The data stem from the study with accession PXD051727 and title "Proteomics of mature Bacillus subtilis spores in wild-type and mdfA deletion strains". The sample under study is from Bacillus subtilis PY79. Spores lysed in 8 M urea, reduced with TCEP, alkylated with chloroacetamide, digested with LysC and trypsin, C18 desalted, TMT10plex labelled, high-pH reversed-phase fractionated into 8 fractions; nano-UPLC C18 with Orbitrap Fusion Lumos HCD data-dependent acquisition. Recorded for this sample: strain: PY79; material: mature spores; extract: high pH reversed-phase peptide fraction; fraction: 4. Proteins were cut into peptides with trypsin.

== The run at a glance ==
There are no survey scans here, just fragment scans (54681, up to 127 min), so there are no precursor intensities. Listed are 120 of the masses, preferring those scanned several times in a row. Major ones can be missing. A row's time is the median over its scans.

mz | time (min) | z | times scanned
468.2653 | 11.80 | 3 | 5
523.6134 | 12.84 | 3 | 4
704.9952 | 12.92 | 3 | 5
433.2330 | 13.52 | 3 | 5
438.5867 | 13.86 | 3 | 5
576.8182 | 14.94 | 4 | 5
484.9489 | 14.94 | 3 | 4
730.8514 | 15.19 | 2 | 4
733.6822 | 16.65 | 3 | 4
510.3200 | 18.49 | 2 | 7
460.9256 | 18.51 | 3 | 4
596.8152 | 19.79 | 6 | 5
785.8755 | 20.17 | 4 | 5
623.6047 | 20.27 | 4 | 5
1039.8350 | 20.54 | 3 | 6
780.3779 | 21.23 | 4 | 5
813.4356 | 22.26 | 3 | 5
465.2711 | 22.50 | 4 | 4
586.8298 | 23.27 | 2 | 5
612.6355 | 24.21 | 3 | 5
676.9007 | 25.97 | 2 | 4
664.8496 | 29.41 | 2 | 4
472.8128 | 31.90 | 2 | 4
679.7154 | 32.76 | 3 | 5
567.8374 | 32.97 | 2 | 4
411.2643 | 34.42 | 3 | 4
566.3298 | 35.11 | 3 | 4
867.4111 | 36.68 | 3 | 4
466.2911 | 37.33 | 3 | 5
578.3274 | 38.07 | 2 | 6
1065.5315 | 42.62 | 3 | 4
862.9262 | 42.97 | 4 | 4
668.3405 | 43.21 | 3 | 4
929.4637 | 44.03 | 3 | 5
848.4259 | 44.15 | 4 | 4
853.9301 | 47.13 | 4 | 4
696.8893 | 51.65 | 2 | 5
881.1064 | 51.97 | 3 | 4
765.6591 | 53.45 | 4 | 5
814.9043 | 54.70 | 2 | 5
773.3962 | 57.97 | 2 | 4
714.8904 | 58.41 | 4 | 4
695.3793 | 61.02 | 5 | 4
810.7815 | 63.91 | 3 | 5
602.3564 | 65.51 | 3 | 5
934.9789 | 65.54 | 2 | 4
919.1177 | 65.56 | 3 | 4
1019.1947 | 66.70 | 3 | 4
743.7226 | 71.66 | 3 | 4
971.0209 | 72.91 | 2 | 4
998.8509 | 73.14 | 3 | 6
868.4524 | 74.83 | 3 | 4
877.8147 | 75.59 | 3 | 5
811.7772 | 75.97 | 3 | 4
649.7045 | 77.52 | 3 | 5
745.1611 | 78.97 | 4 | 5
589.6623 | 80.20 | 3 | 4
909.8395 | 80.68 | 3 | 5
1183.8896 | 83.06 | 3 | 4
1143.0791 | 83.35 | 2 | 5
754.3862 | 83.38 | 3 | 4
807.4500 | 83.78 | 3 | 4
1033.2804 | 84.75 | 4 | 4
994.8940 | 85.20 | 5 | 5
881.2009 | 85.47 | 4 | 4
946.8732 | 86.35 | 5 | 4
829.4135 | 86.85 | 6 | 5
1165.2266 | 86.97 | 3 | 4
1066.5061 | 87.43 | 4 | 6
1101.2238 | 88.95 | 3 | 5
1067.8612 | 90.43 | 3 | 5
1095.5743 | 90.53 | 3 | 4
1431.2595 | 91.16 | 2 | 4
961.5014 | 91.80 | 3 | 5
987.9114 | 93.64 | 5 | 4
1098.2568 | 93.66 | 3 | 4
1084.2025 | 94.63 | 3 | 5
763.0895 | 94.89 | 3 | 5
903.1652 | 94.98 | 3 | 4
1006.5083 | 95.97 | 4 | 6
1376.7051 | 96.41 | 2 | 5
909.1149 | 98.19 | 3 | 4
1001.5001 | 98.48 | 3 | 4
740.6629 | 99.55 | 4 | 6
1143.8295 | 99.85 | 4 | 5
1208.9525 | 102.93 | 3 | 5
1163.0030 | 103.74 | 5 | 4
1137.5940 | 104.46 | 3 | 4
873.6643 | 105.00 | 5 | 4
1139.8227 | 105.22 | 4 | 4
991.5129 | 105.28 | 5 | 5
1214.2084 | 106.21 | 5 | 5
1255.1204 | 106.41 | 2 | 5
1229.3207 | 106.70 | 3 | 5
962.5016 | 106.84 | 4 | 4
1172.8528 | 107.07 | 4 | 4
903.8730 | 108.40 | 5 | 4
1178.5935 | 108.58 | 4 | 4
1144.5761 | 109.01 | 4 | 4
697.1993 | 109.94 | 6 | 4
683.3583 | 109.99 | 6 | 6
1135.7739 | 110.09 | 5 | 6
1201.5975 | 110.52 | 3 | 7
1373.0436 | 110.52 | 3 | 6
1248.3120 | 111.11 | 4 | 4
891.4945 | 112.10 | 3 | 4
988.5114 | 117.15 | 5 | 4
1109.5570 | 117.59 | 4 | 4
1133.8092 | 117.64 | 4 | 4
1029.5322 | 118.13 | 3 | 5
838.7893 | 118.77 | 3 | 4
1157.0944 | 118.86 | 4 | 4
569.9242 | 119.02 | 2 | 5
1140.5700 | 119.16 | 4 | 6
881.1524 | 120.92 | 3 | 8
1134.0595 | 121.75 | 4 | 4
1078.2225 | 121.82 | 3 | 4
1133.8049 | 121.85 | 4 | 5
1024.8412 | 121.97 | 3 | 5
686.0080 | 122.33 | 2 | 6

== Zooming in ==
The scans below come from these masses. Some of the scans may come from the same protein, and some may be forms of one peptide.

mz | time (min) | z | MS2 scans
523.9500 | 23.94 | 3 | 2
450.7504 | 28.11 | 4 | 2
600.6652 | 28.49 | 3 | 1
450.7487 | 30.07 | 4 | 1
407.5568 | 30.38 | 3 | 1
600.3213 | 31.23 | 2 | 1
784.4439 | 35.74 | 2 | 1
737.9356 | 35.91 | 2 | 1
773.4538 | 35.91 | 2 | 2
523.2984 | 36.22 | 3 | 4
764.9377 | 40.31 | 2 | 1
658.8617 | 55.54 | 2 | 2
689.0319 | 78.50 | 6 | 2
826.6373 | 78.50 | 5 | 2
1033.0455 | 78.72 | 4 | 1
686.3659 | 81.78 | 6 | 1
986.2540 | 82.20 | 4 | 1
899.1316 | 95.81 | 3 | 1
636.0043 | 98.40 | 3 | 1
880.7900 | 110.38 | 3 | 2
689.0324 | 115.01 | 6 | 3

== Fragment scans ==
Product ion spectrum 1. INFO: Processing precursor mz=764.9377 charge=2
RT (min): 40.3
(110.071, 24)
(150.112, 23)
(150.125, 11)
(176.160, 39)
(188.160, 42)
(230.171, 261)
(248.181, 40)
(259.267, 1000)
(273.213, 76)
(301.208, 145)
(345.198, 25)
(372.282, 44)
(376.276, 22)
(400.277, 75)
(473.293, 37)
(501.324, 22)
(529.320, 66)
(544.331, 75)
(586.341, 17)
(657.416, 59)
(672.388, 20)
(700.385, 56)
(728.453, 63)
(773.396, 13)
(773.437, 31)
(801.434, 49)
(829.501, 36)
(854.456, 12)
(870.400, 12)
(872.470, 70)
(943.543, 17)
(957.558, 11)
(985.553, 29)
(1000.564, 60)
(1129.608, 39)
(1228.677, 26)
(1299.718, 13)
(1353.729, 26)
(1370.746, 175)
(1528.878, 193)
Annotation:
| m/z | ion |
|---|---|
| 376.276 | y1 +K[TMT6plex] |
| 473.293 | y2 +N[Ammonia-loss] |
| 544.331 | y3 +A |
| 657.416 | y4 +L |
| 728.453 | y5 +A |
| 829.501 | y6 +T |
| 943.543 | y7 +N |
| 1000.564 | y8 +G |
| 1129.608 | y9 +E |
| 1228.677 | y10 +V |
| 301.208 | b1 +[TMT6plex]-A |
| 400.277 | b2 +V |
| 529.320 | b3 +E |
| 586.341 | b4 +G |
| 700.385 | b5 +N |
| 801.434 | b6 +T |
| 872.470 | b7 +A |
| 985.553 | b8 +L |
| 854.456 | b7-H2O |
| 273.213 | a1 |
| 372.282 | a2 |
| 501.324 | a3 |
| 672.388 | a5 |
| 773.437 | a6 |
| 957.558 | a8 |
| 1528.878 | p |
| 230.171 | whole tag |
Shortlist: {"[TMT6plex]-AVEGNTALAN[Ammonia-loss]K[TMT6plex]": "75%"}
Source protein: Superoxide dismutase [Mn] (sodA, P54375), if the peptide is right

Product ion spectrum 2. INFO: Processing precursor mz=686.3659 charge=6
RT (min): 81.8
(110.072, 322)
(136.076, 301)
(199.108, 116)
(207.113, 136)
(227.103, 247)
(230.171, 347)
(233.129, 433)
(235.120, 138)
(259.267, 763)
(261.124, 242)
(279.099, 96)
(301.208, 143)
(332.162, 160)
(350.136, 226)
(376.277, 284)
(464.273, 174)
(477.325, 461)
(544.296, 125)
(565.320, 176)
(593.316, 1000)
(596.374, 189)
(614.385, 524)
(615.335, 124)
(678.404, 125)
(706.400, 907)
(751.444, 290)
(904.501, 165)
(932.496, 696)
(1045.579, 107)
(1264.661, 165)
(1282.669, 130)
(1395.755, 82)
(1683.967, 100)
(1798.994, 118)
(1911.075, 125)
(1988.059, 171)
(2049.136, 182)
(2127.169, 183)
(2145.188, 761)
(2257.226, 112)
Annotation:
| m/z | ion |
|---|---|
| 376.277 | y1 +K[TMT6plex] |
| 477.325 | y2 +T |
| 614.385 | y3 +H |
| 751.444 | y4 +H |
| 1683.967 | y10 |
| 1798.994 | y11 +D |
| 2049.136 | y13 +HI |
| 301.208 | b1 +[TMT6plex]-A |
| 464.273 | b2 +Y |
| 593.316 | b3 +E |
| 706.400 | b4 +L |
| 932.496 | b6 +PE |
| 1045.579 | b7 +L |
| 596.374 | y3-H2O |
| 2257.226 | y15-H2O |
| 565.320 | a3 |
| 678.404 | a4 |
| 904.501 | a6 |
| 199.108 | int. PE-CO |
| 227.103 | int. PE |
| 233.129 | int. PY-CO |
| 235.120 | int. PH |
| 261.124 | int. PY |
| 279.099 | int. YD |
| 332.162 | int. PYA |
| 350.136 | int. AYD |
| 110.072 | imm(H) |
| 136.076 | imm(Y) |
| 230.171 | whole tag |
Shortlist: {"[TMT6plex]-AYELPELPYAYDALEPHIDK[TMT6plex]ETMTIHHTK[TMT6plex]": "90%"}
Source protein: Superoxide dismutase [Mn] (sodA, P54375)

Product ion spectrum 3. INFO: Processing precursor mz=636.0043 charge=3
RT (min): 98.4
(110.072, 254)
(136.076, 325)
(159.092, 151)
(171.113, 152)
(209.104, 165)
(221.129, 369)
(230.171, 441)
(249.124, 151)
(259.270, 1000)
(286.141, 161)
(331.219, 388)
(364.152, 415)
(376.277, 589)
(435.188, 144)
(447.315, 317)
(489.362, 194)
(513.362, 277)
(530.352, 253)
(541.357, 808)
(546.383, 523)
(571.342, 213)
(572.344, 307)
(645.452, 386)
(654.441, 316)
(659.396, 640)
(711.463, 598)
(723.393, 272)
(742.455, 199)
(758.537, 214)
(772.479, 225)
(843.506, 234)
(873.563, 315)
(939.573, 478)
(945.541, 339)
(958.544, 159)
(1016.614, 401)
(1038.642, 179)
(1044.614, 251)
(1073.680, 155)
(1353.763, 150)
Annotation:
| m/z | ion |
|---|---|
| 331.219 | b1 +[TMT6plex]-T |
| 541.357 | b3 +PI |
| 654.441 | b4 +L |
| 711.463 | b5 +G |
| 939.573 | b7 +LD |
| 1038.642 | b8 +V |
| 1353.763 | b10 +WE |
| 513.362 | a3 |
| 286.141 | int. GLD |
| 110.072 | imm(H) |
| 136.076 | imm(Y) |
| 159.092 | imm(W) |
| 230.171 | whole tag |
Shortlist: {"[TMT6plex]-TPILGLDVWEHAYY": "99%"}
Source protein: Superoxide dismutase [Mn] (sodA, P54375)

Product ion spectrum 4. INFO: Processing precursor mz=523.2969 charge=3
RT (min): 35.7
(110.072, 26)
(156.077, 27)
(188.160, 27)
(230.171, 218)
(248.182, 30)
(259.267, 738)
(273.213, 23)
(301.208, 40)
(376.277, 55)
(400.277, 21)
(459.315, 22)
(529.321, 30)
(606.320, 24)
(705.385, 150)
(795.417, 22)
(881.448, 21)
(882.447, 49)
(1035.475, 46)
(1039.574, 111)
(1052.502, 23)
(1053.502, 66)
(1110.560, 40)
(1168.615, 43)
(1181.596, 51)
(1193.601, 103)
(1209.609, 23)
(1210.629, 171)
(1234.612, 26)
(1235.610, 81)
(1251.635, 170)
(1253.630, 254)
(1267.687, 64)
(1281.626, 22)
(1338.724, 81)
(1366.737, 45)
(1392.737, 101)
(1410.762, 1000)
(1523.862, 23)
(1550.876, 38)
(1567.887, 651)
Annotation: none made
Shortlist: unidentified

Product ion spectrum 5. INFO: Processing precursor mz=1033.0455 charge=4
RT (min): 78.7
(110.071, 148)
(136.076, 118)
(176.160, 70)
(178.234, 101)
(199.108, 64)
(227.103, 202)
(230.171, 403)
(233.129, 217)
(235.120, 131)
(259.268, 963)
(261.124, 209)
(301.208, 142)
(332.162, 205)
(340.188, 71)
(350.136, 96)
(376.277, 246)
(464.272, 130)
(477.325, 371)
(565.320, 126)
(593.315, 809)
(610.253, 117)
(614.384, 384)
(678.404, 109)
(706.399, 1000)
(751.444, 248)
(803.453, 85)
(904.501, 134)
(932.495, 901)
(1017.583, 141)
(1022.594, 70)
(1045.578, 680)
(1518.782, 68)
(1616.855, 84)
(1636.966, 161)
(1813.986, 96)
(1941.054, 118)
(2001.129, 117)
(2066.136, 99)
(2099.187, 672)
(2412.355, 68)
Relative to scan 2, the neutral mass is about 16.00 Da heavier. Shared peaks include that scan's b3, b4, b6, b7, y1, y2, y3 and y4.
Annotation:
| m/z | ion |
|---|---|
| 376.277 | y1 +K[TMT6plex] |
| 477.325 | y2 +T |
| 614.384 | y3 +H |
| 751.444 | y4 +H |
| 301.208 | b1 +[TMT6plex]-A |
| 464.272 | b2 +Y |
| 593.315 | b3 +E |
| 706.399 | b4 +L |
| 803.453 | b5 +P |
| 932.495 | b6 +E |
| 1045.578 | b7 +L |
| 2001.129 | y13-CH4SO |
| 565.320 | a3 |
| 678.404 | a4 |
| 904.501 | a6 |
| 1017.583 | a7 |
| 199.108 | int. PE-CO |
| 227.103 | int. PE |
| 233.129 | int. PY-CO |
| 235.120 | int. PH |
| 261.124 | int. PY |
| 332.162 | int. PYA |
| 340.188 | int. ELP |
| 350.136 | int. AYD |
| 610.253 | int. PYAYD |
| 110.071 | imm(H) |
| 136.076 | imm(Y) |
| 230.171 | whole tag |
Shortlist: {"[TMT6plex]-AYELPELPYAYDALEPHIDK[TMT6plex]ETM[Oxidation]TIHHTK[TMT6plex]": "90%"}
Source protein: Superoxide dismutase [Mn] (sodA, P54375)

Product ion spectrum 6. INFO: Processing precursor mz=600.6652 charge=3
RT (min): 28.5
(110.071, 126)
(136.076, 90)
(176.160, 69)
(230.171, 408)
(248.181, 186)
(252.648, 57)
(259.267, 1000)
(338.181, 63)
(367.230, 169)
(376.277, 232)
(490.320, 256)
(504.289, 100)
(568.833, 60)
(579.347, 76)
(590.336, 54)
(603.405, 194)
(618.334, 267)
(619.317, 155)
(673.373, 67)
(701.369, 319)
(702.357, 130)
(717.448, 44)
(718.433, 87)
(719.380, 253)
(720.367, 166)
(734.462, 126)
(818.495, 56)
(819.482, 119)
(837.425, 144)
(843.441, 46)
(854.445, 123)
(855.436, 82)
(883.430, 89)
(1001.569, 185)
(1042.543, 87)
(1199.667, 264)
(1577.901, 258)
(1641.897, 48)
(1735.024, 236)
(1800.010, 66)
Annotation:
| m/z | ion |
|---|---|
| 376.277 | y1 +K[TMT6plex] |
| 490.320 | y2 +N |
| 603.405 | y3 +L |
| 717.448 | y4 +N |
| 818.495 | y5 +T |
| 367.230 | b1 +[TMT6plex]-H |
| 504.289 | b2 +H |
| 252.648 | b2^2+ |
| 619.317 | b3 +N[Deamidated] |
| 720.367 | b4 +T |
| 883.430 | b5 +Y |
| 702.357 | b4-H2O |
| 855.436 | a5 |
| 110.071 | imm(H) |
| 136.076 | imm(Y) |
| 230.171 | whole tag |
Shortlist: {"[TMT6plex]-HHN[Deamidated]TYVTNLNK[TMT6plex]": "80%", "[TMT6plex]-HHNTYVTN[Deamidated]LNK[TMT6plex]": "15%"}
Source protein: Superoxide dismutase [Mn] (sodA, P54375)

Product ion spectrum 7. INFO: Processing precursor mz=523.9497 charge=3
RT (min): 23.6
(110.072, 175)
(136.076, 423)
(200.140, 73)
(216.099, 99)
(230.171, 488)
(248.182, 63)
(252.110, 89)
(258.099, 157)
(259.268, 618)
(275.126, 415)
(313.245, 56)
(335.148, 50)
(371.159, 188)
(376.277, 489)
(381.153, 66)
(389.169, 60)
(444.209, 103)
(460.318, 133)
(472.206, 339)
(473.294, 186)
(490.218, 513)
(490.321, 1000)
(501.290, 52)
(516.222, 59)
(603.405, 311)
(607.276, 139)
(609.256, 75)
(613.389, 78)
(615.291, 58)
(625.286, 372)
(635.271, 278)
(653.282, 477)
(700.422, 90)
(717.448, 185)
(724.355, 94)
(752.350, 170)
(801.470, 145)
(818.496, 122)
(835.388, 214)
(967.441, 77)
Annotation:
| m/z | ion |
|---|---|
| 376.277 | y1 +K[TMT6plex] |
| 490.321 | y2 +N |
| 603.405 | y3 +L |
| 717.448 | y4 +N |
| 818.496 | y5 +T |
| 275.126 | b2 +HH |
| 389.169 | b3 +N |
| 490.218 | b4 +T |
| 653.282 | b5 +Y |
| 752.350 | b6 +V |
| 967.441 | b8 +TN |
| 473.294 | y2-NH3 |
| 700.422 | y4-NH3 |
| 801.470 | y5-NH3 |
| 371.159 | b3-H2O |
| 472.206 | b4-H2O |
| 635.271 | b5-H2O |
| 835.388 | b7-H2O |
| 625.286 | a5 |
| 724.355 | a6 |
| 216.099 | int. NT |
| 252.110 | int. HN |
| 516.222 | int. HNTY |
| 110.072 | imm(H) |
| 136.076 | imm(Y) |
| 230.171 | whole tag |
Shortlist: {"HHNTYVTNLNK[TMT6plex]": "99%"}
Source protein: Superoxide dismutase [Mn] (sodA, P54375)

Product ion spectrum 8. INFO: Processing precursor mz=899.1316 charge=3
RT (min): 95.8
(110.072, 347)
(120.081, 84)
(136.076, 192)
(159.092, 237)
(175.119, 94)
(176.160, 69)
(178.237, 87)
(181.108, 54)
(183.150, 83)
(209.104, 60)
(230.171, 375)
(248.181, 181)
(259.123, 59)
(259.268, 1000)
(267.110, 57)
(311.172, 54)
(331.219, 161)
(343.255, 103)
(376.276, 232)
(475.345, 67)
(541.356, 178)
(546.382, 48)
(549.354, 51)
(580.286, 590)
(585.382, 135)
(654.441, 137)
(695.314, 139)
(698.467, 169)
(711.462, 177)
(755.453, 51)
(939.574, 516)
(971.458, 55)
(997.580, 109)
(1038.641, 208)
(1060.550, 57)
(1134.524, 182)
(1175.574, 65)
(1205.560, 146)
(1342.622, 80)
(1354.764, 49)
Relative to scan 3, the neutral mass is about 789.38 Da heavier. Recurring here: that scan's b1, b3, b4, b5, b7 and b8.
Annotation:
| m/z | ion |
|---|---|
| 175.119 | y1 +R |
| 580.286 | y4 +YQN |
| 695.314 | y5 +N[Deamidated] |
| 971.458 | y7 +YL |
| 1134.524 | y8 +Y |
| 1205.560 | y9 +A |
| 1342.622 | y10 +H |
| 331.219 | b1 +[TMT6plex]-T |
| 541.356 | b3 +PI |
| 654.441 | b4 +L |
| 711.462 | b5 +G |
| 939.574 | b7 +LD |
| 1038.641 | b8 +V |
| 181.108 | int. HA-CO |
| 209.104 | int. HA |
| 267.110 | int. EH |
| 110.072 | imm(H) |
| 136.076 | imm(Y) |
| 159.092 | imm(W) |
| 230.171 | whole tag |
Shortlist: {"[TMT6plex]-TPILGLDVWEHAYYLN[Deamidated]YQNR": "98%"}
Source protein: Superoxide dismutase [Mn] (sodA, P54375)

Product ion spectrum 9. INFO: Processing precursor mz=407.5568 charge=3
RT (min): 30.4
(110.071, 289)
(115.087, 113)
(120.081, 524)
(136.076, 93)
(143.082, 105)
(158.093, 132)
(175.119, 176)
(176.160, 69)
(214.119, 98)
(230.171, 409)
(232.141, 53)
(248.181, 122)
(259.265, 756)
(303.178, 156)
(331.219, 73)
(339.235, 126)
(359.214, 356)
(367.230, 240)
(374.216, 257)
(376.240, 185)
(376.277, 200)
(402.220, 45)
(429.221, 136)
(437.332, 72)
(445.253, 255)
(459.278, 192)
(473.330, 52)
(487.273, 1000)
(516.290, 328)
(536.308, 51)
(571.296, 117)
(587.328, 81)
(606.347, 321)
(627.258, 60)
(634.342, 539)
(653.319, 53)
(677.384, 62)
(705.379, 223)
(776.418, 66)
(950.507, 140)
Annotation:
| m/z | ion |
|---|---|
| 175.119 | y1 +R |
| 232.141 | y2 +G |
| 303.178 | y3 +A |
| 374.216 | y4 +A |
| 445.253 | y5 +A |
| 516.290 | y6 +A |
| 587.328 | y7 +A |
| 359.214 | b1 +[TMT6plex]-E |
| 487.273 | b2 +Q |
| 634.342 | b3 +F |
| 705.379 | b4 +A |
| 776.418 | b5 +A |
| 158.093 | y1-NH3 |
| 331.219 | a1 |
| 459.278 | a2 |
| 606.347 | a3 |
| 677.384 | a4 |
| 115.087 | int. AA-CO |
| 143.082 | int. AA |
| 214.119 | int. AAA |
| 120.081 | imm(F) |
| 230.171 | whole tag |
Shortlist: {"[TMT6plex]-EQFAAAAAGR": "99%"}
Source protein: Superoxide dismutase [Mn] (sodA, P54375)

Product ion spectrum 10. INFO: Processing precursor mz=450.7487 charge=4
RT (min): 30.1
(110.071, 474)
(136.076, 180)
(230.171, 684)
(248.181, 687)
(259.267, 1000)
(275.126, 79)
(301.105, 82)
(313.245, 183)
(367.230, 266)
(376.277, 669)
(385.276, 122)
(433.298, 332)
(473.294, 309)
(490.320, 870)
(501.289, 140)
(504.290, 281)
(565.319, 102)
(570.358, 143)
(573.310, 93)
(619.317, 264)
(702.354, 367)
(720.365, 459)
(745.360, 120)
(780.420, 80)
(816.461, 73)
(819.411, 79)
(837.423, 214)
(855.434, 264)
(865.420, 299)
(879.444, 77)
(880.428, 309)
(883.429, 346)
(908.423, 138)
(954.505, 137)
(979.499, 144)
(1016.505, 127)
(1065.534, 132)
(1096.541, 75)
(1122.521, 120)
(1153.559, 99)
Against scan 7, this peptide measures about 230.14 Da heavier. The peaks in common include that scan's y1 and y2. Moved by the same mass: that scan's b3 to 619.317, b4 to 720.365, b5 to 883.429.
Annotation:
| m/z | ion |
|---|---|
| 376.277 | y1 +K[TMT6plex] |
| 490.320 | y2 +N |
| 367.230 | b1 +[TMT6plex]-H |
| 504.290 | b2 +H |
| 619.317 | b3 +N[Deamidated] |
| 720.365 | b4 +T |
| 883.429 | b5 +Y |
| 473.294 | y2-NH3 |
| 702.354 | b4-H2O |
| 865.420 | b5-H2O |
| 1065.534 | b7-H2O |
| 855.434 | a5 |
| 110.071 | imm(H) |
| 136.076 | imm(Y) |
| 230.171 | whole tag |
Shortlist: {"[TMT6plex]-HHN[Deamidated]TYVTNLNK[TMT6plex]": "99%"}
Source protein: Superoxide dismutase [Mn] (sodA, P54375)

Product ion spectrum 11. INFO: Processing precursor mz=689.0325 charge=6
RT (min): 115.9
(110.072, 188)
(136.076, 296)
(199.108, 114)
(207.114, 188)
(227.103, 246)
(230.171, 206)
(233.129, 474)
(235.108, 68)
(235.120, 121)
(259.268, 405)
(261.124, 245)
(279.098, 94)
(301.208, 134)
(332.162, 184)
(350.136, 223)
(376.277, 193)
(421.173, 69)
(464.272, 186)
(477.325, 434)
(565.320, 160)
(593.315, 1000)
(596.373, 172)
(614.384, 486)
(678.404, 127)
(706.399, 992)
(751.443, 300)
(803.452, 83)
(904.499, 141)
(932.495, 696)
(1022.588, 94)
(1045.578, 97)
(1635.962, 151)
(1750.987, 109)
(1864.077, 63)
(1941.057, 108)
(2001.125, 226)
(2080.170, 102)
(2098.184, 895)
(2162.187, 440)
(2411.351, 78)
Same neutral mass as scan 5, in a different charge state, but 37 min later. Recurring here: that scan's b4, b5, b6, b7, y1, y2, y3 and y4.
Annotation:
| m/z | ion |
|---|---|
| 376.277 | y1 +K[TMT6plex] |
| 477.325 | y2 +T |
| 614.384 | y3 +H |
| 751.443 | y4 +H |
| 2162.187 | y14 |
| 301.208 | b1 +[TMT6plex]-A |
| 464.272 | b2 +Y |
| 593.315 | b3 +E |
| 706.399 | b4 +L |
| 803.452 | b5 +P |
| 932.495 | b6 +E |
| 1045.578 | b7 +L |
| 596.373 | y3-H2O |
| 1635.962 | y10-CH4SO |
| 1750.987 | y11-CH4SO |
| 1864.077 | y12-CH4SO |
| 2001.125 | y13-CH4SO |
| 2098.184 | y14-CH4SO |
| 2411.351 | y17-CH4SO |
| 565.320 | a3 |
| 678.404 | a4 |
| 904.499 | a6 |
| 199.108 | int. PE-CO |
| 207.114 | int. YA-CO |
| 227.103 | int. PE |
| 233.129 | int. PY-CO |
| 235.108 | int. YA |
| 235.120 | int. PH |
| 261.124 | int. PY |
| 279.098 | int. YD |
| 332.162 | int. PYA |
| 350.136 | int. AYD |
| 421.173 | int. AYDA |
| 110.072 | imm(H) |
| 136.076 | imm(Y) |
| 230.171 | whole tag |
Shortlist: {"[TMT6plex]-AYELPELPYAYDALEPHIDK[TMT6plex]ETM[Oxidation]TIHHTK[TMT6plex]": "90%"}
Source protein: Superoxide dismutase [Mn] (sodA, P54375)

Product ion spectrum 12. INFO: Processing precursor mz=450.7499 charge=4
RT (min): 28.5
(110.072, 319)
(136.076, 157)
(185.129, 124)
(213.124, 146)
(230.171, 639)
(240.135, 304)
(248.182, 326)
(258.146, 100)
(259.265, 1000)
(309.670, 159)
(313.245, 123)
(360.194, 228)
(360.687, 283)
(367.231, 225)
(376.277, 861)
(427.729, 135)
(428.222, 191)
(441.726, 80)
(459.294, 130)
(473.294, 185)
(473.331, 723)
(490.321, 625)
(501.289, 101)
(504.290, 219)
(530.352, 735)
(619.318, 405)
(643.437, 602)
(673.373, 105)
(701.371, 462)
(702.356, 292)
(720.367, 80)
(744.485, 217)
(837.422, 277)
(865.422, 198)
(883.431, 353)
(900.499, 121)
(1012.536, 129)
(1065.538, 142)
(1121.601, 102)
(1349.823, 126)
Same precursor as scan 10, but 2 min earlier. The peaks in common include scan 10's b1, b2, b3, b4, b5, y1 and y2.
Annotation:
| m/z | ion |
|---|---|
| 376.277 | y1 +K[TMT6plex] |
| 490.321 | y2 +N |
| 367.231 | b1 +[TMT6plex]-H |
| 504.290 | b2 +H |
| 619.318 | b3 +N[Deamidated] |
| 720.367 | b4 +T |
| 360.687 | b4^2+ |
| 883.431 | b5 +Y |
| 473.294 | y2-NH3 |
| 702.356 | b4-H2O |
| 865.422 | b5-H2O |
| 1065.538 | b7-H2O |
| 900.499 | p^2+ |
| 110.072 | imm(H) |
| 136.076 | imm(Y) |
| 230.171 | whole tag |
Shortlist: {"[TMT6plex]-HHN[Deamidated]TYVTNLNK[TMT6plex]": "95%"}
Source protein: Superoxide dismutase [Mn] (sodA, P54375)

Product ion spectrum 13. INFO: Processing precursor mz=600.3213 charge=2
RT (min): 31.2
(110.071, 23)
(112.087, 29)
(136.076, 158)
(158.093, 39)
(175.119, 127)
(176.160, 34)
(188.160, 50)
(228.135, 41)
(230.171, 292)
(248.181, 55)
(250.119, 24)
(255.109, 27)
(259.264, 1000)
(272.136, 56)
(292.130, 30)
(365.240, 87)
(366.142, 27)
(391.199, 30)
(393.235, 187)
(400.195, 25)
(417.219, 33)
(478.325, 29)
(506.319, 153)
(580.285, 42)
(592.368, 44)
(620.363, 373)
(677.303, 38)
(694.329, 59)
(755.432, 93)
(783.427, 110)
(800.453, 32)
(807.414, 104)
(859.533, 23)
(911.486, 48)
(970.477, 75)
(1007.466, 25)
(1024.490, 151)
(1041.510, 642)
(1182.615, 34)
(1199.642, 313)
Annotation:
| m/z | ion |
|---|---|
| 175.119 | y1 +R |
| 417.219 | y3 +QN |
| 580.285 | y4 +Y |
| 694.329 | y5 +N |
| 807.414 | y6 +L |
| 393.235 | b1 +[TMT6plex]-Y |
| 506.319 | b2 +L |
| 620.363 | b3 +N |
| 783.427 | b4 +Y |
| 911.486 | b5 +Q |
| 158.093 | y1-NH3 |
| 272.136 | y2-NH3 |
| 400.195 | y3-NH3 |
| 677.303 | y5-NH3 |
| 365.240 | a1 |
| 478.325 | a2 |
| 592.368 | a3 |
| 755.432 | a4 |
| 1199.642 | p |
| 391.199 | int. LNY |
| 112.087 | imm(R-NH3) |
| 136.076 | imm(Y) |
| 230.171 | whole tag |
Shortlist: {"[TMT6plex]-YLNYQNR": "99%"}
Source protein: Superoxide dismutase [Mn] (sodA, P54375)

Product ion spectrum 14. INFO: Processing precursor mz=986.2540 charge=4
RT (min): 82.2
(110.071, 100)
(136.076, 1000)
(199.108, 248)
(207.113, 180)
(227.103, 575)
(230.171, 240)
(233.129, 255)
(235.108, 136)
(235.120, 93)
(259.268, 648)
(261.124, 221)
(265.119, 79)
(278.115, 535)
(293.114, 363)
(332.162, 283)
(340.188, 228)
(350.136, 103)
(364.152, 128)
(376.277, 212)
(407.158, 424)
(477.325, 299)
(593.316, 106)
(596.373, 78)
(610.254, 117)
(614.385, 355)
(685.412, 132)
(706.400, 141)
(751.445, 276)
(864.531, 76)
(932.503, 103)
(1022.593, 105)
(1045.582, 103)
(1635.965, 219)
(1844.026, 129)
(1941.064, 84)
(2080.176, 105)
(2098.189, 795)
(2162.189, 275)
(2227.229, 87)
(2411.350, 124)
Compared with scan 11, the neutral mass is about 187.16 Da lighter. The peaks in common include scan 11's y1, y2, y3, y4 and y14.
Annotation:
| m/z | ion |
|---|---|
| 376.277 | y1 +K[TMT6plex] |
| 477.325 | y2 +T |
| 614.385 | y3 +H |
| 751.445 | y4 +H |
| 864.531 | y5 +I |
| 2162.189 | y14 |
| 596.373 | y3-H2O |
| 1635.965 | y10-CH4SO |
| 2098.189 | y14-CH4SO |
| 2227.229 | y15-CH4SO |
| 2411.350 | y17-CH4SO |
| 332.162 | int. PYA |
| 340.188 | int. ELP |
| 350.136 | int. AYD |
| 610.254 | int. PYAYD |
| 110.071 | imm(H) |
| 136.076 | imm(Y) |
| 230.171 | whole tag |
Shortlist: {"[Acetyl]-AYELPELPYAYDALEPHIDK[TMT6plex]ETM[Oxidation]TIHHTK[TMT6plex]": "60%"}
Source protein: Superoxide dismutase [Mn] (sodA, P54375), if the peptide is right

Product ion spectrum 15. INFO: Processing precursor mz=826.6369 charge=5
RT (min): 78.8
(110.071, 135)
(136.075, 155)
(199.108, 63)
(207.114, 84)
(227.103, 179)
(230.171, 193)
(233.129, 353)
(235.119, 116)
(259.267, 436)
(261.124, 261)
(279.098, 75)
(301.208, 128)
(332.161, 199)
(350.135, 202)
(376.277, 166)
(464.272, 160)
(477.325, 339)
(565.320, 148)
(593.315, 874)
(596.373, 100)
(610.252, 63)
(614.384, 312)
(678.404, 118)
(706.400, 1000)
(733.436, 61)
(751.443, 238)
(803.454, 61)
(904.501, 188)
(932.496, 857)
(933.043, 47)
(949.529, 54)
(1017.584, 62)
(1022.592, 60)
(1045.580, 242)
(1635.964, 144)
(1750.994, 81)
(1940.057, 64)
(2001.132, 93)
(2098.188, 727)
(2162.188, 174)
The same neutral mass as scan 11, in a different charge state, but 37 min earlier. Recurring here: scan 11's b5, b6, b7, y1, y2, y3, y4 and y14.
Annotation:
| m/z | ion |
|---|---|
| 376.277 | y1 +K[TMT6plex] |
| 477.325 | y2 +T |
| 614.384 | y3 +H |
| 751.443 | y4 +H |
| 2162.188 | y14 |
| 301.208 | b1 +[TMT6plex]-A |
| 464.272 | b2 +Y |
| 593.315 | b3 +E |
| 706.400 | b4 +L |
| 803.454 | b5 +P |
| 932.496 | b6 +E |
| 1045.580 | b7 +L |
| 596.373 | y3-H2O |
| 733.436 | y4-H2O |
| 1635.964 | y10-CH4SO |
| 1750.994 | y11-CH4SO |
| 2001.132 | y13-CH4SO |
| 2098.188 | y14-CH4SO |
| 565.320 | a3 |
| 678.404 | a4 |
| 904.501 | a6 |
| 1017.584 | a7 |
| 199.108 | int. PE-CO |
| 227.103 | int. PE |
| 233.129 | int. PY-CO |
| 235.119 | int. PH |
| 261.124 | int. PY |
| 279.098 | int. YD |
| 332.161 | int. PYA |
| 350.135 | int. AYD |
| 610.252 | int. PYAYD |
| 949.529 | int. PHIDK[TMT6plex]E |
| 110.071 | imm(H) |
| 136.075 | imm(Y) |
| 230.171 | whole tag |
Shortlist: {"[TMT6plex]-AYELPELPYAYDALEPHIDK[TMT6plex]ETM[Oxidation]TIHHTK[TMT6plex]": "90%"}
Source protein: Superoxide dismutase [Mn] (sodA, P54375)

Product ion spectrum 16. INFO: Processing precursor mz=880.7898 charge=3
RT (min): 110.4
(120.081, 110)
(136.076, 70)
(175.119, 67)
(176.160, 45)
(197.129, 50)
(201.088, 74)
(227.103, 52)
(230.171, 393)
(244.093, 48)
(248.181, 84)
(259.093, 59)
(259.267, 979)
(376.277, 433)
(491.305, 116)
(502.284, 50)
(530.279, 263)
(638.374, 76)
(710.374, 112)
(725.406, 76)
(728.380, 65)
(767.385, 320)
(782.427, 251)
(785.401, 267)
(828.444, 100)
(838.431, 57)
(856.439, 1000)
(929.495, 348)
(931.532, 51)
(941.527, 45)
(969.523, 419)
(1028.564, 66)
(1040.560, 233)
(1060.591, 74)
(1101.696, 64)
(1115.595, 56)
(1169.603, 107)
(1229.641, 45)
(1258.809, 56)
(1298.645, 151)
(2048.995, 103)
Annotation:
| m/z | ion |
|---|---|
| 376.277 | y1 +K[TMT6plex] |
| 491.305 | y2 +D |
| 638.374 | y3 +F |
| 725.406 | y4 +S |
| 782.427 | y5 +G |
| 929.495 | y6 +F |
| 1028.564 | y7 +V |
| 1115.595 | y8 +S |
| 1229.641 | y9 +N |
| 530.279 | b4 |
| 728.380 | b6 +PT |
| 785.401 | b7 +G |
| 856.439 | b8 +A |
| 969.523 | b9 +L |
| 1040.560 | b10 +A |
| 1169.603 | b11 +E |
| 1298.645 | b12 +E |
| 710.374 | b6-H2O |
| 767.385 | b7-H2O |
| 838.431 | b8-H2O |
| 502.284 | a4 |
| 828.444 | a8 |
| 941.527 | a9 |
| 201.088 | int. AE |
| 227.103 | int. EP |
| 244.093 | int. GGE |
| 259.093 | int. EE |
| 120.081 | imm(F) |
| 230.171 | whole tag |
Shortlist: {"[TMT6plex]-GGGEPTGALAEEINSVFGSFDK[TMT6plex]": "99%"}
Source protein: Superoxide dismutase [Mn] (sodA, P54375)

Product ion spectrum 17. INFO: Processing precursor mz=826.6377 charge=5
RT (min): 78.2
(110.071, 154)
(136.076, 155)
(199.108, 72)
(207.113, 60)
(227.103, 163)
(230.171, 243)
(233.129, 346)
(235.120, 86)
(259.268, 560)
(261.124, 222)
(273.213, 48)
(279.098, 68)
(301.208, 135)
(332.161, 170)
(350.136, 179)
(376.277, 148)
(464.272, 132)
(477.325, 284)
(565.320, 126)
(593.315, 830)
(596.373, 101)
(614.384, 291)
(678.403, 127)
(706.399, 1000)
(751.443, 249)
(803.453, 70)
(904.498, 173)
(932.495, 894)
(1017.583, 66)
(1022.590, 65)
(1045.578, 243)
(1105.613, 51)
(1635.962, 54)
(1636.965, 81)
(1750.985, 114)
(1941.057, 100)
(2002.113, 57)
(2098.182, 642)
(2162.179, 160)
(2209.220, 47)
Same neutral mass as scan 5, in a different charge state and at about the same time. Shared peaks include scan 5's b4, b5, b6, b7, y1, y2, y3 and y4.
Annotation:
| m/z | ion |
|---|---|
| 376.277 | y1 +K[TMT6plex] |
| 477.325 | y2 +T |
| 614.384 | y3 +H |
| 751.443 | y4 +H |
| 2162.179 | y14 |
| 301.208 | b1 +[TMT6plex]-A |
| 464.272 | b2 +Y |
| 593.315 | b3 +E |
| 706.399 | b4 +L |
| 803.453 | b5 +P |
| 932.495 | b6 +E |
| 1045.578 | b7 +L |
| 596.373 | y3-H2O |
| 1635.962 | y10-CH4SO |
| 1750.985 | y11-CH4SO |
| 2098.182 | y14-CH4SO |
| 273.213 | a1 |
| 565.320 | a3 |
| 678.403 | a4 |
| 904.498 | a6 |
| 1017.583 | a7 |
| 199.108 | int. PE-CO |
| 227.103 | int. PE |
| 233.129 | int. PY-CO |
| 235.120 | int. PH |
| 261.124 | int. PY |
| 279.098 | int. YD |
| 332.161 | int. PYA |
| 350.136 | int. AYD |
| 110.071 | imm(H) |
| 136.076 | imm(Y) |
| 230.171 | whole tag |
| 1636.965 | y10-CH4SO iso1 |
Shortlist: {"[TMT6plex]-AYELPELPYAYDALEPHIDK[TMT6plex]ETM[Oxidation]TIHHTK[TMT6plex]": "90%"}
Source protein: Superoxide dismutase [Mn] (sodA, P54375)

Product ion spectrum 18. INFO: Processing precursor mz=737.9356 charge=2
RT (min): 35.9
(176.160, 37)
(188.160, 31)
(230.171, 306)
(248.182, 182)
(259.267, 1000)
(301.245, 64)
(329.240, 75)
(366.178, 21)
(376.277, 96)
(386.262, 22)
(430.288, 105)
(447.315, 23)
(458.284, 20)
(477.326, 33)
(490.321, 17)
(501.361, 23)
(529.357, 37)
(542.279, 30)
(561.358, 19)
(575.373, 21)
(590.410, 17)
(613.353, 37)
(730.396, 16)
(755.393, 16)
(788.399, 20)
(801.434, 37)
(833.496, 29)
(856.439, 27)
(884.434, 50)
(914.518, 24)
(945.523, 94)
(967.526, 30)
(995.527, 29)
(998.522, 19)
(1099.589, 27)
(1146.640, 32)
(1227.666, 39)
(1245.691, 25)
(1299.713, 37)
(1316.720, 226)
Annotation:
| m/z | ion |
|---|---|
| 376.277 | y1 +K[TMT6plex] |
| 490.321 | y2 +N |
| 561.358 | y3 +A |
| 1146.640 | y9 |
| 329.240 | b1 +[TMT6plex]-V |
| 458.284 | b2 +E |
| 730.396 | b5 +GNT |
| 801.434 | b6 +A |
| 914.518 | b7 +L |
| 1099.589 | b9 +AN |
| 301.245 | a1 |
| 430.288 | a2 |
| 230.171 | whole tag |
Shortlist: {"[TMT6plex]-VEGNTALANK[TMT6plex]": "99%"}
Source protein: Superoxide dismutase [Mn] (sodA, P54375)

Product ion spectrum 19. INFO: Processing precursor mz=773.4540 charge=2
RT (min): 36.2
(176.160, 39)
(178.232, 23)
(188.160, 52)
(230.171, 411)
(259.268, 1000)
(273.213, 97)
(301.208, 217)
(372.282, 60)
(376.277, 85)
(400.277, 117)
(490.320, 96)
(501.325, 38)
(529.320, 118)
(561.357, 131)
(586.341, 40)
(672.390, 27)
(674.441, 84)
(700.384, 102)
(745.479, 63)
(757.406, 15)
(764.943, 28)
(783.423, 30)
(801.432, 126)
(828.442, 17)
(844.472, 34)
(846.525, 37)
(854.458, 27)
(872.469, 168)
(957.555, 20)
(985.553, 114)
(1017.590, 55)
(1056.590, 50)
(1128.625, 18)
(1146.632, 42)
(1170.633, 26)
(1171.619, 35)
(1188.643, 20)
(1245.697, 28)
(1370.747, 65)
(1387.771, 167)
Relative to scan 18, the neutral mass is about 71.04 Da heavier. Recurring here: scan 18's y1, y2, y3 and y9. Shifted by that mass: scan 18's b1 to 400.277 (b2 here), b2 to 529.320 (b3 here), b5 to 801.432 (b6 here), b6 to 872.469 (b7 here), b7 to 985.553 (b8 here).
Annotation:
| m/z | ion |
|---|---|
| 376.277 | y1 +K[TMT6plex] |
| 490.320 | y2 +N |
| 561.357 | y3 +A |
| 674.441 | y4 +L |
| 745.479 | y5 +A |
| 846.525 | y6 +T |
| 1017.590 | y8 +GN |
| 1146.632 | y9 +E |
| 1245.697 | y10 +V |
| 301.208 | b1 +[TMT6plex]-A |
| 400.277 | b2 +V |
| 529.320 | b3 +E |
| 586.341 | b4 +G |
| 700.384 | b5 +N |
| 801.432 | b6 +T |
| 872.469 | b7 +A |
| 985.553 | b8 +L |
| 1056.590 | b9 +A |
| 1170.633 | b10 +N |
| 1128.625 | y9-H2O |
| 783.423 | b6-H2O |
| 854.458 | b7-H2O |
| 273.213 | a1 |
| 372.282 | a2 |
| 501.325 | a3 |
| 672.390 | a5 |
| 844.472 | a7 |
| 957.555 | a8 |
| 764.943 | p-NH3^2+ |
| 230.171 | whole tag |
Shortlist: {"[TMT6plex]-AVEGNTALANK[TMT6plex]": "99%"}
Source protein: Superoxide dismutase [Mn] (sodA, P54375)

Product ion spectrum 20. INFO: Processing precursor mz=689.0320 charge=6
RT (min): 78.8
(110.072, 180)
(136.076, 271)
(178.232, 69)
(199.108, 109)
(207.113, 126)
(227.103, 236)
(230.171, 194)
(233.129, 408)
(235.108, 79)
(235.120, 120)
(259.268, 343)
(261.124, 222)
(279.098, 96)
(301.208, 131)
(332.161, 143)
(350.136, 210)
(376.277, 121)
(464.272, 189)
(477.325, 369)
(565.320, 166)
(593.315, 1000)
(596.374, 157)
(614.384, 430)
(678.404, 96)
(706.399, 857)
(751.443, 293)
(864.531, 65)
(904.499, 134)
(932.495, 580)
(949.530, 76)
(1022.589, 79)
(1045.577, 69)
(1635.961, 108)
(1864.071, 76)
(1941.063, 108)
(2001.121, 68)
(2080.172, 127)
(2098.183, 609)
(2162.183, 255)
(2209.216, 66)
Same neutral mass as scan 15, at another charge and at about the same time. The peaks in common include that scan's b4, b6, b7, y1, y2, y3, y4 and y14.
Annotation:
| m/z | ion |
|---|---|
| 376.277 | y1 +K[TMT6plex] |
| 477.325 | y2 +T |
| 614.384 | y3 +H |
| 751.443 | y4 +H |
| 864.531 | y5 +I |
| 2162.183 | y14 |
| 301.208 | b1 +[TMT6plex]-A |
| 464.272 | b2 +Y |
| 593.315 | b3 +E |
| 706.399 | b4 +L |
| 932.495 | b6 +PE |
| 1045.577 | b7 +L |
| 596.374 | y3-H2O |
| 1635.961 | y10-CH4SO |
| 1864.071 | y12-CH4SO |
| 2001.121 | y13-CH4SO |
| 2098.183 | y14-CH4SO |
| 565.320 | a3 |
| 678.404 | a4 |
| 904.499 | a6 |
| 199.108 | int. PE-CO |
| 207.113 | int. YA-CO |
| 227.103 | int. PE |
| 233.129 | int. PY-CO |
| 235.108 | int. YA |
| 235.120 | int. PH |
| 261.124 | int. PY |
| 279.098 | int. YD |
| 332.161 | int. PYA |
| 350.136 | int. AYD |
| 949.530 | int. PHIDK[TMT6plex]E |
| 110.072 | imm(H) |
| 136.076 | imm(Y) |
| 230.171 | whole tag |
Shortlist: {"[TMT6plex]-AYELPELPYAYDALEPHIDK[TMT6plex]ETM[Oxidation]TIHHTK[TMT6plex]": "90%"}
Source protein: Superoxide dismutase [Mn] (sodA, P54375)

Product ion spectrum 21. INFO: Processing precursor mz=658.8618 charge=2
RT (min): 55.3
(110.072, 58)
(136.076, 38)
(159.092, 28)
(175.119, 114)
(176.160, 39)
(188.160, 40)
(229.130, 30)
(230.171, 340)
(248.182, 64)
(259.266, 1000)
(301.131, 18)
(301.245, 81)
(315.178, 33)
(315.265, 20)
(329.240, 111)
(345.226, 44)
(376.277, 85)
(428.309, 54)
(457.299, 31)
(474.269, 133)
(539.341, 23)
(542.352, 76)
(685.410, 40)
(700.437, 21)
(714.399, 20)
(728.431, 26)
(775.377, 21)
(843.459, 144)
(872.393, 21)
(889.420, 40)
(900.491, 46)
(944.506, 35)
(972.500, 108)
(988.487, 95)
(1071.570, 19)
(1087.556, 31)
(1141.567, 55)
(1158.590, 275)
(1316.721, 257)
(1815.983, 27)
Annotation:
| m/z | ion |
|---|---|
| 175.119 | y1 +R |
| 345.226 | y3 +VA |
| 474.269 | y4 +E |
| 775.377 | y6 +WD |
| 889.420 | y7 +N |
| 988.487 | y8 +V |
| 329.240 | b1 +[TMT6plex]-V |
| 428.309 | b2 +V |
| 542.352 | b3 +N |
| 728.431 | b4 +W |
| 843.459 | b5 +D |
| 972.500 | b6 +E |
| 1071.570 | b7 +V |
| 229.130 | y2-NH3 |
| 872.393 | y7-NH3 |
| 301.245 | a1 |
| 700.437 | a4 |
| 944.506 | a6 |
| 1316.721 | p |
| 159.092 | imm(W) |
| 230.171 | whole tag |
Shortlist: {"[TMT6plex]-VVNWDEVAR": "99%"}
Source protein: Superoxide dismutase [Mn] (sodA, P54375)

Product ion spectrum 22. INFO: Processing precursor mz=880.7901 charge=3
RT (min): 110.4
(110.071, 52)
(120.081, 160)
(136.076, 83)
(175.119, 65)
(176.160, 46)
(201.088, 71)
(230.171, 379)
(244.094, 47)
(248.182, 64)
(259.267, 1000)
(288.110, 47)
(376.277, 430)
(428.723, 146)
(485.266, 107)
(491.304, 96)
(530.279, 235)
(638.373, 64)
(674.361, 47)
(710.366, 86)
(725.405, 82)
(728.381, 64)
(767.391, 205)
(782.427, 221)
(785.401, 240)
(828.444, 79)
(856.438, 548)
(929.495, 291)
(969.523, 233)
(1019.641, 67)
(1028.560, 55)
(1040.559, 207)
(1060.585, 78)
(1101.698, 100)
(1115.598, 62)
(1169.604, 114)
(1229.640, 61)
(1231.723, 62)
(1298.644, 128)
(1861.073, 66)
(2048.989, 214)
The same precursor as scan 16 and at about the same time. Shared peaks include scan 16's y2, y3, y4, y5, y6, y7, y8 and y9.
Annotation:
| m/z | ion |
|---|---|
| 376.277 | y1 +K[TMT6plex] |
| 491.304 | y2 +D |
| 638.373 | y3 +F |
| 725.405 | y4 +S |
| 782.427 | y5 +G |
| 929.495 | y6 +F |
| 1028.560 | y7 +V |
| 1115.598 | y8 +S |
| 1229.640 | y9 +N |
| 530.279 | b4 |
| 728.381 | b6 +PT |
| 785.401 | b7 +G |
| 856.438 | b8 +A |
| 969.523 | b9 +L |
| 1040.559 | b10 +A |
| 1169.604 | b11 +E |
| 1298.644 | b12 +E |
| 710.366 | b6-H2O |
| 767.391 | b7-H2O |
| 828.444 | a8 |
| 201.088 | int. AE |
| 244.094 | int. GGE |
| 120.081 | imm(F) |
| 230.171 | whole tag |
Shortlist: {"[TMT6plex]-GGGEPTGALAEEINSVFGSFDK[TMT6plex]": "99%"}
Source protein: Superoxide dismutase [Mn] (sodA, P54375)

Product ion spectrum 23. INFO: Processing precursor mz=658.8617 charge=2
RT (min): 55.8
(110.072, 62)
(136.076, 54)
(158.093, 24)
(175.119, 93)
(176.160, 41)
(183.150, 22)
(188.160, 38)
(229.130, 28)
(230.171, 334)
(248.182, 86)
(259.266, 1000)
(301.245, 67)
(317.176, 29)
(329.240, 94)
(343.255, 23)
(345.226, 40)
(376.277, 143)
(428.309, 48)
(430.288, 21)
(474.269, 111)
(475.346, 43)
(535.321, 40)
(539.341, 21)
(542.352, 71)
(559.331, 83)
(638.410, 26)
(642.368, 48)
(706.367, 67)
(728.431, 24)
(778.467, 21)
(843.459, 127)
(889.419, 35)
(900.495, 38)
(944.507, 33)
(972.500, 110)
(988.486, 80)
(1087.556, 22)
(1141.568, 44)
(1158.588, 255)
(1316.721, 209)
The same precursor as scan 21. The peaks in common include scan 21's b4, b5, b6, y1, y3, y4, y7 and y8.
Annotation:
| m/z | ion |
|---|---|
| 175.119 | y1 +R |
| 345.226 | y3 +VA |
| 474.269 | y4 +E |
| 889.419 | y7 +NWD |
| 988.486 | y8 +V |
| 329.240 | b1 +[TMT6plex]-V |
| 428.309 | b2 +V |
| 542.352 | b3 +N |
| 728.431 | b4 +W |
| 843.459 | b5 +D |
| 972.500 | b6 +E |
| 158.093 | y1-NH3 |
| 229.130 | y2-NH3 |
| 301.245 | a1 |
| 944.507 | a6 |
| 1316.721 | p |
| 230.171 | whole tag |
Shortlist: {"[TMT6plex]-VVNWDEVAR": "99%"}
Source protein: Superoxide dismutase [Mn] (sodA, P54375)

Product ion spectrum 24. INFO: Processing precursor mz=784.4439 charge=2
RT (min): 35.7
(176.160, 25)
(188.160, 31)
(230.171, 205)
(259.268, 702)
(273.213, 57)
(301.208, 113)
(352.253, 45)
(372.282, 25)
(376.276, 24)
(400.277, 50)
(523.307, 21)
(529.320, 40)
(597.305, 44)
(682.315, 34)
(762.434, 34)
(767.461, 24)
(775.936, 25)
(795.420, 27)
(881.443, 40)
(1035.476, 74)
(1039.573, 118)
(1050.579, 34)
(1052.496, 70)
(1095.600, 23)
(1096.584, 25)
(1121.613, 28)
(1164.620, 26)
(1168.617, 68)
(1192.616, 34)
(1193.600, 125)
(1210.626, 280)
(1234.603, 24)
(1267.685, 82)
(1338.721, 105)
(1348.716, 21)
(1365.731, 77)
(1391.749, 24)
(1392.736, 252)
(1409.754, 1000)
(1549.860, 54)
Annotation: none made
Shortlist: no reliable match

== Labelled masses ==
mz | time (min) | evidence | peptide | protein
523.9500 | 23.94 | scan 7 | HHNTYVTNLNK[TMT6plex] | sodA
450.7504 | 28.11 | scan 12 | [TMT6plex]-HHN[Deamidated]TYVTNLNK[TMT6plex] | sodA
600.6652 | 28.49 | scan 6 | [TMT6plex]-HHN[Deamidated]TYVTNLNK[TMT6plex] (site uncertain) | sodA
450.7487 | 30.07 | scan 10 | [TMT6plex]-HHN[Deamidated]TYVTNLNK[TMT6plex] | sodA
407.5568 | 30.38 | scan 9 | [TMT6plex]-EQFAAAAAGR | sodA
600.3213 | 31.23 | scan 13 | [TMT6plex]-YLNYQNR | sodA
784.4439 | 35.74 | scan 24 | unknown | -
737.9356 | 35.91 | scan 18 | [TMT6plex]-VEGNTALANK[TMT6plex] | sodA
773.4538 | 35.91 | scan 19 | [TMT6plex]-AVEGNTALANK[TMT6plex] | sodA
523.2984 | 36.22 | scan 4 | unknown | -
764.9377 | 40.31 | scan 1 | [TMT6plex]-AVEGNTALAN[Ammonia-loss]K[TMT6plex] (uncertain) | sodA, if the peptide is right
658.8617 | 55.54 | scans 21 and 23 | [TMT6plex]-VVNWDEVAR | sodA
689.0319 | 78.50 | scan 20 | [TMT6plex]-AYELPELPYAYDALEPHIDK[TMT6plex]ETM[Oxidation]TIHHTK[TMT6plex] | sodA
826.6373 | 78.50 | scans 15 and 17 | [TMT6plex]-AYELPELPYAYDALEPHIDK[TMT6plex]ETM[Oxidation]TIHHTK[TMT6plex] | sodA
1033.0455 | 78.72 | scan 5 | [TMT6plex]-AYELPELPYAYDALEPHIDK[TMT6plex]ETM[Oxidation]TIHHTK[TMT6plex] | sodA
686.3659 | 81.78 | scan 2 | [TMT6plex]-AYELPELPYAYDALEPHIDK[TMT6plex]ETMTIHHTK[TMT6plex] | sodA
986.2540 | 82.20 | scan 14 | [Acetyl]-AYELPELPYAYDALEPHIDK[TMT6plex]ETM[Oxidation]TIHHTK[TMT6plex] (uncertain) | sodA, if the peptide is right
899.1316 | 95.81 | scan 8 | [TMT6plex]-TPILGLDVWEHAYYLN[Deamidated]YQNR | sodA
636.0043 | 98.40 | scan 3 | [TMT6plex]-TPILGLDVWEHAYY | sodA
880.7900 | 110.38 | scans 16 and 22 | [TMT6plex]-GGGEPTGALAEEINSVFGSFDK[TMT6plex] | sodA
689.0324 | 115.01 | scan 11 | [TMT6plex]-AYELPELPYAYDALEPHIDK[TMT6plex]ETM[Oxidation]TIHHTK[TMT6plex] | sodA

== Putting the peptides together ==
- Scans 2, 3, 5, 6, 7, 8, 9, 10, 11, 12, 13, 15, 16, 17, 18, 19, 20, 21, 22 and 23: 10 peptides of Superoxide dismutase [Mn] (sodA, P54375). These scans cover residues 2-52, 93-114, 117-126, 158-177 and 188-196 of its 202 residues. Scans 1 and 14 may belong here too.